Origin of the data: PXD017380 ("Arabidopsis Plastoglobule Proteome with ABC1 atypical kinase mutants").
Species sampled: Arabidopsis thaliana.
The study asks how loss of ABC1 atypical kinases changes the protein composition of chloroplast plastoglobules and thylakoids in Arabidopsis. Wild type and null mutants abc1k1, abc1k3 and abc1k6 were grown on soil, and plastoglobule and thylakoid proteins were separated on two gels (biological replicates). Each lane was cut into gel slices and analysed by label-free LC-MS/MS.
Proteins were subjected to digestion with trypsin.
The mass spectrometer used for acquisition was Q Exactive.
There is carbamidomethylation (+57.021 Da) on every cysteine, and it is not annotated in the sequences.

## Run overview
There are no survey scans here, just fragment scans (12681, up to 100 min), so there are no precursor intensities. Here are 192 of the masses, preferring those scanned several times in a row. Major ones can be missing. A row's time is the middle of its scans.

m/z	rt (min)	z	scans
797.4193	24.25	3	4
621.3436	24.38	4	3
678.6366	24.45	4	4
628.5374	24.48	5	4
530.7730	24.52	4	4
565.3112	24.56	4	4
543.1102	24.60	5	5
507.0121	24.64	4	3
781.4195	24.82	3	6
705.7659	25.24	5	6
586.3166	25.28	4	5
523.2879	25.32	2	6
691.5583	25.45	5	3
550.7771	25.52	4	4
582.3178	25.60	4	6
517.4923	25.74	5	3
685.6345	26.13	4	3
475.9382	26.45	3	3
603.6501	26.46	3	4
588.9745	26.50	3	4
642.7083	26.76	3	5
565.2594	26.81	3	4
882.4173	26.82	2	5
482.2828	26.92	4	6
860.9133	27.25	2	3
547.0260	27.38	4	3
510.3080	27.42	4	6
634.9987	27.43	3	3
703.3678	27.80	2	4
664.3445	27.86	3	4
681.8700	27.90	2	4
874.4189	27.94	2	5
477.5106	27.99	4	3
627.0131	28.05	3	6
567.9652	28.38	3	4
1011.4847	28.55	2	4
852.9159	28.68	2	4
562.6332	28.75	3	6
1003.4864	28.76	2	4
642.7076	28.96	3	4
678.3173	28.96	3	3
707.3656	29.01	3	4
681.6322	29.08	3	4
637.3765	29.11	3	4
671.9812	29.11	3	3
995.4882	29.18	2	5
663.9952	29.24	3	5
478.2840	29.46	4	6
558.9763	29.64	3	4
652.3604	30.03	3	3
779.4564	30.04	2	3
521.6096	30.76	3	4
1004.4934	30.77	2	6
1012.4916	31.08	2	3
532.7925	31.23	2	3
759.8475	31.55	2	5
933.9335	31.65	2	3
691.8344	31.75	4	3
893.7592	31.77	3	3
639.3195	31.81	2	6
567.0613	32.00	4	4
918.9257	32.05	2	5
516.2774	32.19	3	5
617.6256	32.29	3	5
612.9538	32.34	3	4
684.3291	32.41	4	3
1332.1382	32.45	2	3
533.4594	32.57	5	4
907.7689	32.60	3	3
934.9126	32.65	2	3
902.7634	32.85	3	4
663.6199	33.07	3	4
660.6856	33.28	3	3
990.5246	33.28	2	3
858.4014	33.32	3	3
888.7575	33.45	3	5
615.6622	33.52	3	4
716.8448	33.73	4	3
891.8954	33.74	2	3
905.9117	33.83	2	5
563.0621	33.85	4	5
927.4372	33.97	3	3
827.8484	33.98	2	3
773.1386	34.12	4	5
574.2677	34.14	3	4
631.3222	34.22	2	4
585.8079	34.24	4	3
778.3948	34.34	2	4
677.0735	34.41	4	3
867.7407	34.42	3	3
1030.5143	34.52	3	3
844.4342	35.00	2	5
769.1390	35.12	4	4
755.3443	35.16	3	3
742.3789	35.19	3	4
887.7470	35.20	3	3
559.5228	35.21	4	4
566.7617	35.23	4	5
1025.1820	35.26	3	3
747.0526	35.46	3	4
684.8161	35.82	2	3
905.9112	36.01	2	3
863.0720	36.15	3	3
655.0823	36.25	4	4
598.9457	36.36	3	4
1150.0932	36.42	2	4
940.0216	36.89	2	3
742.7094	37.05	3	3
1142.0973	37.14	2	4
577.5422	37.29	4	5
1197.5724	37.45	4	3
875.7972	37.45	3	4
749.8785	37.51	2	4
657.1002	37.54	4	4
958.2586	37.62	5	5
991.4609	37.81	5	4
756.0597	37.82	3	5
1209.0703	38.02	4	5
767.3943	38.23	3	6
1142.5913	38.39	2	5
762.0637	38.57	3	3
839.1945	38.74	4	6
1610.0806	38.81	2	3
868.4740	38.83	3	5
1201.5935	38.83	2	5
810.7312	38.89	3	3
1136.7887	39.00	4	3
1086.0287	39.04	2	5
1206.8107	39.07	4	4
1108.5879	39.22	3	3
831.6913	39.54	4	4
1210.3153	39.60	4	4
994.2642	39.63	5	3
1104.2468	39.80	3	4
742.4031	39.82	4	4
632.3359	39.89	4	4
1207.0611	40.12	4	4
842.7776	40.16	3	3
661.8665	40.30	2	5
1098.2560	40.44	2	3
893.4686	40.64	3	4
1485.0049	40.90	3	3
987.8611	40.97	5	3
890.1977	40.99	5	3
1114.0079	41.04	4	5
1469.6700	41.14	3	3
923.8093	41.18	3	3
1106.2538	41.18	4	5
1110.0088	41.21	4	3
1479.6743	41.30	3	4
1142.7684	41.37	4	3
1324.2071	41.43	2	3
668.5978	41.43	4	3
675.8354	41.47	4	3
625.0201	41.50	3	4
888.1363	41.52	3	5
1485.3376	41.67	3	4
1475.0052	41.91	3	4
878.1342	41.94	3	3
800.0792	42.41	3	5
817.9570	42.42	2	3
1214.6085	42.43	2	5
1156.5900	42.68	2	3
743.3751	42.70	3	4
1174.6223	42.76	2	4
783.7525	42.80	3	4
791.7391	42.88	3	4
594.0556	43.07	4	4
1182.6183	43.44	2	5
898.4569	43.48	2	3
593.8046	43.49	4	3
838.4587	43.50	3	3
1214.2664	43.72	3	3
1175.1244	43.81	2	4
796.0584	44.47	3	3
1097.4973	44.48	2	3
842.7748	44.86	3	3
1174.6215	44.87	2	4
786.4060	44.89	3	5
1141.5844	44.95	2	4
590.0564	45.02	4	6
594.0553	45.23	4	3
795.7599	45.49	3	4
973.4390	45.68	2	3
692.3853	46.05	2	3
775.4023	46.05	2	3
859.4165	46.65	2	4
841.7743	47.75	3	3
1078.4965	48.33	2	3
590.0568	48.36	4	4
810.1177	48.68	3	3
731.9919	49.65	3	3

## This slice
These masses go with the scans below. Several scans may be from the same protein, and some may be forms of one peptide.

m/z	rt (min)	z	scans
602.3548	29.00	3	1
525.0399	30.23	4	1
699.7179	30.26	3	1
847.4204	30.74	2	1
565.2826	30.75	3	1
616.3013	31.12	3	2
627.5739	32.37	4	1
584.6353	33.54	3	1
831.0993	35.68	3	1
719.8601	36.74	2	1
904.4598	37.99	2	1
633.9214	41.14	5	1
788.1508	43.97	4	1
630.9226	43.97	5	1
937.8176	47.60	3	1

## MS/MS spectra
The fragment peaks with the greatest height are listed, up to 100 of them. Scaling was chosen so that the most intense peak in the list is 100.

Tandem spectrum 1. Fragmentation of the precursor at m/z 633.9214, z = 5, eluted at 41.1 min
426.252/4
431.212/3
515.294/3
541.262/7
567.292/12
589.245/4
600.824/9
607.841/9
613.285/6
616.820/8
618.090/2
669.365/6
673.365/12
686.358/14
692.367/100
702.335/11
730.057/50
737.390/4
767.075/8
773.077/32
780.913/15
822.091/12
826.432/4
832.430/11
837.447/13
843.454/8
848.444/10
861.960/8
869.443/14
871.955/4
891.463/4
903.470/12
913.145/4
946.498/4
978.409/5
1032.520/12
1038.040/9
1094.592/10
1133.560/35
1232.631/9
Call: TDITEAAM(+15.99)ELGSEKLSQLVTEAYKDAHAK (prob. 99%)
Source protein: Nucleoid-associated protein At2g24020, chloroplastic (STIC2, O82230)
Ions assigned: 426.252: y4, 431.212: b4, 567.292: y10 2+, 613.285: b6-H2O, 616.820: y11 2+, 669.365: y6, 673.365: y12 2+, 692.367: y19 3+, 702.335: b7, 730.057: y20 3+, 737.390: y13 2+, 773.077: y21 3+, 780.913: y14 2+, 822.091: y22 3+, 832.430: y7, 837.447: y15 2+, 869.443: y24 3+, 903.470: y8, 978.409: b9, 1032.520: y9, 1038.040: y19 2+, 1094.592: y20 2+, 1133.560: y10, 1232.631: y11

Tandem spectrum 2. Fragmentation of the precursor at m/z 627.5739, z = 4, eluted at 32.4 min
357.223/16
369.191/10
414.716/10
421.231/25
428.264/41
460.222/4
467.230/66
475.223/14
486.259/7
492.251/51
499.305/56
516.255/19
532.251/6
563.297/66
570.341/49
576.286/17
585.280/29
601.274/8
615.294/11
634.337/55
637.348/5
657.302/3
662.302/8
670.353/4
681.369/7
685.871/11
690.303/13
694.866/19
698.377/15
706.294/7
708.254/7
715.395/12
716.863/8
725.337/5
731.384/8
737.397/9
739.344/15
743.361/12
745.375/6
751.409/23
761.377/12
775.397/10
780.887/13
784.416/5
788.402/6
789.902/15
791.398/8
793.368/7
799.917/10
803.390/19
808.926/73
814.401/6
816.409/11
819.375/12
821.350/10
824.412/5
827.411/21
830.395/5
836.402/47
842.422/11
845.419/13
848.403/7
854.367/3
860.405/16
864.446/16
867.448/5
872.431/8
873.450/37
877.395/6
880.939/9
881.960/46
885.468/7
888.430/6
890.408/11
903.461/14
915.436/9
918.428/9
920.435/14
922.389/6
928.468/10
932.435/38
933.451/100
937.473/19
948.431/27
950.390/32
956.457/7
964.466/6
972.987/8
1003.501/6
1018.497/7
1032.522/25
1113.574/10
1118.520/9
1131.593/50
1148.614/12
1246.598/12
Call: LASVKDTSTEVKELDEQAAAVM(+15.99)R (prob. 99%)
Source protein: AT4g32260/F10M6_100 (PDE334, Q42139)
Ions assigned: 357.223: y3-CH4SO, 421.231: y3, 428.264: y4-CH4SO, 486.259: internal EVKE, 492.251: y4, 563.297: y5, 634.337: y6, 685.871: b13-H2O 2+, 694.866: b13 2+, 698.377: b7-NH3, 715.395: b7, 745.375: y7-NH3, 751.409: b14 2+, 784.416: b8-H2O, 799.917: b15-H2O 2+, 808.926: b15 2+, 864.446: b16-H2O 2+, 873.450: b16 2+, 885.468: b9-H2O, 888.430: y16-NH3 2+, 903.461: b9, 928.468: b17-H2O 2+, 937.473: b17 2+, 964.466: b18-NH3 2+, 972.987: b18 2+, 1032.522: b10, 1113.574: b11-H2O, 1131.593: b11

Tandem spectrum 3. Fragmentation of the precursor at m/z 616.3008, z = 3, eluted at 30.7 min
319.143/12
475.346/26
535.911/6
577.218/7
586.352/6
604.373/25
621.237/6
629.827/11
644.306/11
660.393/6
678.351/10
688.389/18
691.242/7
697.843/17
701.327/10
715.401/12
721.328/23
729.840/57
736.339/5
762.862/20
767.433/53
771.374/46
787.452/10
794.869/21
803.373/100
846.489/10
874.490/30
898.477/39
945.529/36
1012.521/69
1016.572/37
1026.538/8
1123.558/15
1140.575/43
Call: AGIFGNM(+15.99)QNMYETVKK (prob. 99%)
Source protein: Nucleoid-associated protein At2g24020, chloroplastic (STIC2, O82230)
Ions assigned: 319.143: internal FGN, 586.352: y5-H2O, 604.373: y5, 644.306: y10 2+, 697.843: y12-CH4SO 2+, 701.327: y11 2+, 721.328: y12-NH3 2+, 729.840: y12 2+, 767.433: y6, 771.374: y13-CH4SO 2+, 794.869: y13-NH3 2+, 803.373: y13 2+, 898.477: y7, 1012.521: y8, 1123.558: y9-NH3, 1140.575: y9

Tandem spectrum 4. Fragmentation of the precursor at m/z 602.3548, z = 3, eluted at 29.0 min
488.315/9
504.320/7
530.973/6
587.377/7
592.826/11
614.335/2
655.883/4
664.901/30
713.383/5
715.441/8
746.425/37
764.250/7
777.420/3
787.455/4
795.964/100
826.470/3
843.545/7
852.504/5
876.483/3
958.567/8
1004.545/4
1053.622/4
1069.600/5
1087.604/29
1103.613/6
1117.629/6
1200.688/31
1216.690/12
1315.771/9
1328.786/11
Call: TIVYKIEDKQVIVEK (prob. 99%)
Source protein: Actin-depolymerizing factor 2 (ADF2, Q39251)
Ions assigned: 488.315: y4, 504.320: internal IVYK, 587.377: y5, 655.883: y11-H2O 2+, 664.901: y11 2+, 715.441: y6, 746.425: y12 2+, 787.455: y13-NH3 2+, 795.964: y13 2+, 843.545: y7, 852.504: y14 2+, 958.567: y8, 1069.600: y9-H2O, 1087.604: y9, 1200.688: y10, 1328.786: y11

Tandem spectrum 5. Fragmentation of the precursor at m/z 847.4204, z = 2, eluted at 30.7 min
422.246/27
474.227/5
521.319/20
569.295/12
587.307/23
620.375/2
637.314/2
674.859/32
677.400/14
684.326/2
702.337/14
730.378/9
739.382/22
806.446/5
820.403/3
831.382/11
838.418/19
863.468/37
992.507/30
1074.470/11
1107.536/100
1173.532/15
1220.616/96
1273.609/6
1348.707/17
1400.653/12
Call: SEEKLDEGEGVVGAFK (prob. 99%)
Source protein: Photosystem II D1 precursor processing protein PSB27-H2, chloroplastic (PSB27-2, Q9ZVZ9)
Ions assigned: 422.246: y4, 474.227: b4, 569.295: b5-H2O, 587.307: b5, 620.375: y6, 674.859: y13 2+, 677.400: y7, 684.326: b6-H2O, 702.337: b6, 730.378: y14-H2O 2+, 739.382: y14 2+, 806.446: y8, 831.382: b7, 838.418: prec-H2O 2+, 863.468: y9, 992.507: y10, 1074.470: b10, 1107.536: y11, 1173.532: b11, 1220.616: y12, 1348.707: y13, 1400.653: b14

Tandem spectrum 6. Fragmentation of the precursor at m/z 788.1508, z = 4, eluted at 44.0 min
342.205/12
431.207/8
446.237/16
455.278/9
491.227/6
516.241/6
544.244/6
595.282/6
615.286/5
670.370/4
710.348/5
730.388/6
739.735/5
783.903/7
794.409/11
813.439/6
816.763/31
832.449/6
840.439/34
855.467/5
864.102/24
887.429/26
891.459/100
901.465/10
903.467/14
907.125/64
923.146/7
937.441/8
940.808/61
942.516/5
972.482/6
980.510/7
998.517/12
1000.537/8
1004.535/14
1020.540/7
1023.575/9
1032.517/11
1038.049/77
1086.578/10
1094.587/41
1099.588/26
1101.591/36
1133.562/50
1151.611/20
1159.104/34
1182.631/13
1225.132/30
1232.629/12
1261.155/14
Compared with scan 1, the neutral mass is about 16.00 Da lighter. Shared peaks include that scan's b4, y8, y9, y10, y11, y19 2+ and y20 2+. Shifted by that mass, divided by the ion's charge: that scan's y22 3+ to 816.763, y24 3+ to 864.102.
Call: TDITEAAMELGSEKLSQLVTEAYKDAHAK (prob. 90%)
Source protein: Nucleoid-associated protein At2g24020, chloroplastic (STIC2, O82230)
Ions assigned: 431.207: b4, 783.903: prec-NH3 4+, 816.763: y22 3+, 840.439: y23 3+, 864.102: y24 3+, 903.467: y8, 907.125: y25 3+, 940.808: y26 3+, 1000.537: y18-H2O 2+, 1032.517: y9, 1038.049: y19 2+, 1094.587: y20 2+, 1133.562: y10, 1159.104: y21 2+, 1232.629: y11

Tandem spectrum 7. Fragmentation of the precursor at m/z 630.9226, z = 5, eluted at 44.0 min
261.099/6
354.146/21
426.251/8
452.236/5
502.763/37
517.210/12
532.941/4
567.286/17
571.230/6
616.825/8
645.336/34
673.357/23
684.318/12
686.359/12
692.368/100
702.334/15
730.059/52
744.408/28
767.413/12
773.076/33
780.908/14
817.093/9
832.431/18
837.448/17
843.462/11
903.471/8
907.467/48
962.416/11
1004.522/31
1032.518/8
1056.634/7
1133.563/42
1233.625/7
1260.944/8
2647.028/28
Call: TDITEAAMELGSEKLSQLVTEAYKDAHAK isolated at M+1 (prob. 90%)
Source protein: Nucleoid-associated protein At2g24020, chloroplastic (STIC2, O82230)
Ions assigned: 426.251: y4, 452.236: y8 2+, 567.286: y10 2+, 616.825: y11 2+, 673.357: y12 2+, 684.318: b7-H2O, 692.368: y19 3+, 702.334: b7, 730.059: y20 3+, 773.076: y21 3+, 780.908: y14 2+, 832.431: y7, 837.448: y15 2+, 903.471: y8, 962.416: b9, 1032.518: y9, 1133.563: y10

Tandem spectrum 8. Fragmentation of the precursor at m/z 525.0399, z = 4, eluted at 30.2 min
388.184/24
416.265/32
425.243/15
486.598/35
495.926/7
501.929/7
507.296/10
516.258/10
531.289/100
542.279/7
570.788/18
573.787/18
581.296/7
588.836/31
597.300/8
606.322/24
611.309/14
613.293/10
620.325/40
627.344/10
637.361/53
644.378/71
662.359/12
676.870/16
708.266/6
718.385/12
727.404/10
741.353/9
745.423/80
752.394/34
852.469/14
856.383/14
Call: GSKDPQQDKVGVITIDQLR (prob. 99%)
Source protein: Large ribosomal subunit protein uL11c (RPL11, Q9MAP3)
Ions assigned: 388.184: b4, 416.265: y3, 531.289: y4, 542.279: b10 2+, 570.788: b11 2+, 597.300: internal PQQDK, 611.309: b12-H2O 2+, 613.293: b6, 620.325: b12 2+, 627.344: y5-NH3, 644.378: y5, 676.870: b13 2+, 718.385: b14-H2O 2+, 727.404: y6-H2O, 741.353: b7, 745.423: y6, 856.383: b8

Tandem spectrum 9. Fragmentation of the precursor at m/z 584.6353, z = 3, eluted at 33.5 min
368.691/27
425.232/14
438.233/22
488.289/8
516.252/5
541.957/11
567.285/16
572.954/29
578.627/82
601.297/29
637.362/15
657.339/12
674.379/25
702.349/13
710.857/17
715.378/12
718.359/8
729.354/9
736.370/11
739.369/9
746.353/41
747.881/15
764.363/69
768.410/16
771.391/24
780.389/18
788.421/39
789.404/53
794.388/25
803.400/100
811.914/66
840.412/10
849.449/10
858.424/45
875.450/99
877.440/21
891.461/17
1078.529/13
Call: ESIRDYLSNWRGQK (prob. 99%)
Source protein: Photosystem II D1 precursor processing protein PSB27-H2, chloroplastic (PSB27-2, Q9ZVZ9)
Ions assigned: 438.233: y7 2+, 488.289: y4, 578.627: prec-H2O 3+, 601.297: b5, 657.339: y5-NH3, 674.379: y5, 702.349: b11-NH3 2+, 710.857: b11 2+, 736.370: a6, 739.369: b12 2+, 746.353: b6-H2O, 764.363: b6, 768.410: y12 2+, 771.391: y6-NH3, 788.421: y6, 794.388: b13-H2O 2+, 803.400: b13 2+, 811.914: y13 2+, 849.449: a7, 858.424: y7-NH3, 875.450: y7, 877.440: b7, 1078.529: b9

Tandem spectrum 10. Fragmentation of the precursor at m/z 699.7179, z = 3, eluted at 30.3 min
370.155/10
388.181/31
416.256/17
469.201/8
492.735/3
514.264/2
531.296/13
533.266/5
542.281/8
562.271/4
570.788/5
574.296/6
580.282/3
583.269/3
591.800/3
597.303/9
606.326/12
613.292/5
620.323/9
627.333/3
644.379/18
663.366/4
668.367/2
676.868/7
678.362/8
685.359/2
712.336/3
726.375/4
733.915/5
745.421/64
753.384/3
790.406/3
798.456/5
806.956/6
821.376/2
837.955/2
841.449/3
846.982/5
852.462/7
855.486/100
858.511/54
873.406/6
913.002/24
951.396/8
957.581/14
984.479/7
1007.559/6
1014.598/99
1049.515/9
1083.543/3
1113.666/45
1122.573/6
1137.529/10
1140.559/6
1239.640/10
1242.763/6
Same neutral mass as scan 8, in a different charge state and at about the same time. Recurring here: scan 8's b10 2+, b11 2+, b12 2+, b13 2+, y3, y4, y5 and y6.
Call: GSKDPQQDKVGVITIDQLR (prob. 99%)
Source protein: Large ribosomal subunit protein uL11c (RPL11, Q9MAP3)
Ions assigned: 388.181: b4, 416.256: y3, 492.735: b9 2+, 514.264: y4-NH3, 531.296: y4, 533.266: b10-H2O 2+, 542.281: b10 2+, 562.271: b11-NH3 2+, 570.788: b11 2+, 597.303: internal PQQDK, 613.292: b6, 620.323: b12 2+, 644.379: y5, 676.868: b13 2+, 733.915: y13-H2O 2+, 745.421: y6, 798.456: y14-NH3 2+, 806.956: y14 2+, 841.449: b16 2+, 846.982: y15-NH3 2+, 855.486: y15 2+, 858.511: y7, 913.002: y16 2+, 957.581: y8, 984.479: b9, 1014.598: y9, 1083.543: b10, 1113.666: y10, 1122.573: b11-H2O, 1140.559: b11, 1239.640: b12

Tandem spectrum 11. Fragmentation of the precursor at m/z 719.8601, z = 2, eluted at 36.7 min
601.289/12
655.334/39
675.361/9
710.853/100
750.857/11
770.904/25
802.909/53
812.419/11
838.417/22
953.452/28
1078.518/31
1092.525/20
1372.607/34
Relative to scan 9, this peptide measures about 313.18 Da lighter. The peaks in common include scan 9's b5 and b9. Moved by the same mass, divided by the ion's charge: that scan's y13 2+ to 655.334 (y10 2+ here).
Call: ESIRDYLSNWR (prob. 99%)
Source protein: Photosystem II D1 precursor processing protein PSB27-H2, chloroplastic (PSB27-2, Q9ZVZ9)
Ions assigned: 601.289: b5, 655.334: y10 2+, 675.361: y5, 710.853: prec-H2O 2+, 838.417: y6, 953.452: y7, 1078.518: b9, 1092.525: y8-NH3

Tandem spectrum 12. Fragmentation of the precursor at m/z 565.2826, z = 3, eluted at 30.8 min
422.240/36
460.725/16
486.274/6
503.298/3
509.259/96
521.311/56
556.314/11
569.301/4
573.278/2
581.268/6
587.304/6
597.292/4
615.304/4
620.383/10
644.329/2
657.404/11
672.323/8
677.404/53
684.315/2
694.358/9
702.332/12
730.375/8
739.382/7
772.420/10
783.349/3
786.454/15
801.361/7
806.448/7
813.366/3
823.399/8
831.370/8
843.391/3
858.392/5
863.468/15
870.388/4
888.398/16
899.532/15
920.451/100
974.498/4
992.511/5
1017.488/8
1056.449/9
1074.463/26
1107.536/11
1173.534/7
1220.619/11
The same neutral mass as scan 5, in a different charge state and at about the same time. Recurring here: scan 5's y6, y7, y8, y9, y10, y11, y12 and y14 2+.
Call: SEEKLDEGEGVVGAFK (prob. 99%)
Source protein: Photosystem II D1 precursor processing protein PSB27-H2, chloroplastic (PSB27-2, Q9ZVZ9)
Ions assigned: 422.240: y4, 521.311: y5, 569.301: b5-H2O, 587.304: b5, 620.383: y6, 677.404: y7, 684.315: b6-H2O, 702.332: b6, 730.375: y14-H2O 2+, 739.382: y14 2+, 806.448: y8, 813.366: b7-H2O, 831.370: b7, 863.468: y9, 870.388: b8-H2O, 888.398: b8, 974.498: y10-H2O, 992.511: y10, 1056.449: b10-H2O, 1074.463: b10, 1107.536: y11, 1173.534: b11, 1220.619: y12

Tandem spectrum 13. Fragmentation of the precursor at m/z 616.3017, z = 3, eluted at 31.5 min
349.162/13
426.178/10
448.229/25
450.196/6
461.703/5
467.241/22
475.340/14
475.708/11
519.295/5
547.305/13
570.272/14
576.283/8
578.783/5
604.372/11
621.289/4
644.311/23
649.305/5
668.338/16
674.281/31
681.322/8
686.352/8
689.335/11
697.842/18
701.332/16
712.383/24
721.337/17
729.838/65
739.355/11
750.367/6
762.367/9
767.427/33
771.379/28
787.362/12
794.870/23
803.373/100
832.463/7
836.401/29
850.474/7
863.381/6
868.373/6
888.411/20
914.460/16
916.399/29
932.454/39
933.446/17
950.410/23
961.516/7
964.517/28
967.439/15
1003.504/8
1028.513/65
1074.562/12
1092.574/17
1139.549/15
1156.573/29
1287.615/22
Same precursor as scan 3. A modification may sit on another residue here, which would move the fragments between the two sites. Recurring here: scan 3's y5, y6, y10 2+, y11 2+, y12 2+ and y13 2+.
Call: AGIFGNMQNM(+15.99)YETVKK (prob. 99%)
Source protein: Nucleoid-associated protein At2g24020, chloroplastic (STIC2, O82230)
Ions assigned: 570.272: y9-NH3 2+, 578.783: y9 2+, 604.372: y5, 644.311: y10 2+, 697.842: y12-CH4SO 2+, 701.332: y11 2+, 721.337: y12-NH3 2+, 729.838: y12 2+, 767.427: y6, 771.379: y13-CH4SO 2+, 794.870: y13-NH3 2+, 803.373: y13 2+, 850.474: y7-CH4SO, 888.411: y15 2+, 914.460: y7, 916.399: b9-NH3, 964.517: y8-CH4SO, 1028.513: y8, 1092.574: y9-CH4SO, 1139.549: y9-NH3, 1156.573: y9, 1287.615: y10

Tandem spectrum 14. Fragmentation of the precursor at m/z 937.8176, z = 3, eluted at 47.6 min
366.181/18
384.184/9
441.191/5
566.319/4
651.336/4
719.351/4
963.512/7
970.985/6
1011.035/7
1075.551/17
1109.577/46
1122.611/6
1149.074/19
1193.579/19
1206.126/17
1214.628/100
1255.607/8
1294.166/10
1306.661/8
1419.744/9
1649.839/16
Call: AGPSAPLPDEVKTEILDDLNKAEEFL (prob. 90%)
Source protein: Photosystem II D1 precursor processing protein PSB27-H2, chloroplastic (PSB27-2, Q9ZVZ9)
Ions assigned: 366.181: b5-H2O, 384.184: b5, 651.336: internal PLPDEV, 719.351: y6-NH3, 963.512: y8, 1109.577: y19 2+, 1193.579: y10, 1206.126: y21-NH3 2+, 1214.628: y21 2+, 1306.661: y11, 1419.744: y12, 1649.839: y14

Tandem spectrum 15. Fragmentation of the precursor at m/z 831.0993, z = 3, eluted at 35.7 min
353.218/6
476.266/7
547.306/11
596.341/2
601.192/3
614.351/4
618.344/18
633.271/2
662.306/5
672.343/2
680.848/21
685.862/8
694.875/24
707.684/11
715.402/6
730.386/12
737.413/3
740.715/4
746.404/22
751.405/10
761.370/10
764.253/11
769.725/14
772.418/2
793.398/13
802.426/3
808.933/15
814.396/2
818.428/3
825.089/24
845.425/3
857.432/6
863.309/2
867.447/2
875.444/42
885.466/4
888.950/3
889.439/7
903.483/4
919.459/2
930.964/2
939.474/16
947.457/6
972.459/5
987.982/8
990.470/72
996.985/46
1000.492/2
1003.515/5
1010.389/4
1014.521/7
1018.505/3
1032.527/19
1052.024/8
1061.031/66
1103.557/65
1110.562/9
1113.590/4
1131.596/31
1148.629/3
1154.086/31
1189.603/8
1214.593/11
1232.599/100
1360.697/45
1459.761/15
Against scan 2, the neutral mass is about 15.99 Da lighter. The peaks in common include scan 2's b7, b10, b11, b13 2+, b14 2+ and b15 2+. Moved by the same mass: scan 2's y4 to 476.266, y5 to 547.306, y6 to 618.344.
Call: LASVKDTSTEVKELDEQAAAVMR (prob. 99%)
Source protein: AT4g32260/F10M6_100 (PDE334, Q42139)
Ions assigned: 353.218: b4-H2O, 476.266: y4, 547.306: y5, 596.341: b6-H2O, 614.351: b6, 618.344: y6, 672.343: y12-NH3 2+, 680.848: y12 2+, 685.862: b13-H2O 2+, 694.875: b13 2+, 715.402: b7, 730.386: y13 2+, 740.715: y20 3+, 746.404: y7, 751.405: b14 2+, 769.725: y21 3+, 802.426: b8, 808.933: b15 2+, 825.089: prec-H2O 3+, 845.425: y15 2+, 857.432: y8-H2O, 875.444: y8, 885.466: b9-H2O, 888.950: y16 2+, 903.483: b9, 930.964: y17-NH3 2+, 939.474: y17 2+, 972.459: y9-H2O, 987.982: y18-H2O 2+, 990.470: y9, 996.985: y18 2+, 1014.521: b10-H2O, 1032.527: b10, 1052.024: y19-H2O 2+, 1061.031: y19 2+, 1103.557: y10, 1110.562: y20 2+, 1113.590: b11-H2O, 1131.596: b11, 1154.086: y21 2+, 1189.603: y22 2+, 1214.593: y11-H2O, 1232.599: y11, 1360.697: y12, 1459.761: y13

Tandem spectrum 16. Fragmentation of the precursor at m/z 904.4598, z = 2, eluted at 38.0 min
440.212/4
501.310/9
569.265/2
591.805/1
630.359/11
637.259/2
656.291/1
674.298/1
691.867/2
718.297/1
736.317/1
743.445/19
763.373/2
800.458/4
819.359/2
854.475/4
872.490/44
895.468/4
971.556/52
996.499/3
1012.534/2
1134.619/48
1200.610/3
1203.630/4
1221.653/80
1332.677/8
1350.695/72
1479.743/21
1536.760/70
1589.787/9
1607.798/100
Call: TVAGEESYVELENVIR (prob. 99%)
Source protein: Photosystem II D1 precursor processing protein PSB27-H2, chloroplastic (PSB27-2, Q9ZVZ9)
Ions assigned: 440.212: b5-H2O, 630.359: y5, 656.291: b7-H2O, 674.298: b7, 743.445: y6, 819.359: b8-H2O, 854.475: y7-H2O, 872.490: y7, 971.556: y8, 1134.619: y9, 1203.630: y10-H2O, 1221.653: y10, 1332.677: y11-H2O, 1350.695: y11, 1479.743: y12, 1536.760: y13, 1589.787: y14-H2O, 1607.798: y14

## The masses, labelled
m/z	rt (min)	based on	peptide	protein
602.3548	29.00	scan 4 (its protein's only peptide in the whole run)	TIVYKIEDKQVIVEK	ADF2 (rests on one peptide)
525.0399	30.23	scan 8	GSKDPQQDKVGVITIDQLR	RPL11
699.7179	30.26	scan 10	GSKDPQQDKVGVITIDQLR	RPL11
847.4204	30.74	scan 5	SEEKLDEGEGVVGAFK	PSB27-2
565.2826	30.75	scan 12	SEEKLDEGEGVVGAFK	PSB27-2
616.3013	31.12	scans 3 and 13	AGIFGNMQNM(+15.99)YETVKK	STIC2
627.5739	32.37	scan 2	LASVKDTSTEVKELDEQAAAVM(+15.99)R	PDE334
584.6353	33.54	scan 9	ESIRDYLSNWRGQK	PSB27-2
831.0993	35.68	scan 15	LASVKDTSTEVKELDEQAAAVMR	PDE334
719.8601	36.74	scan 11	ESIRDYLSNWR	PSB27-2
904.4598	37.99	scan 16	TVAGEESYVELENVIR	PSB27-2
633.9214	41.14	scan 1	TDITEAAM(+15.99)ELGSEKLSQLVTEAYKDAHAK	STIC2
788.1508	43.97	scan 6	TDITEAAMELGSEKLSQLVTEAYKDAHAK	STIC2
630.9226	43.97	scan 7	TDITEAAMELGSEKLSQLVTEAYKDAHAK isolated at M+1	STIC2
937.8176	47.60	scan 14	AGPSAPLPDEVKTEILDDLNKAEEFL	PSB27-2

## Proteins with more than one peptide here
- Scans 1, 3, 6, 7 and 13: 2 peptides of Nucleoid-associated protein At2g24020, chloroplastic (STIC2, O82230). These scans cover residues 69-84 and 127-155 of its 182 residues.
- Scans 5, 9, 11, 12, 14 and 16: 5 peptides of Photosystem II D1 precursor processing protein PSB27-H2, chloroplastic (PSB27-2, Q9ZVZ9). These scans cover residues 68-83, 136-165 and 174-199 of its 199 residues.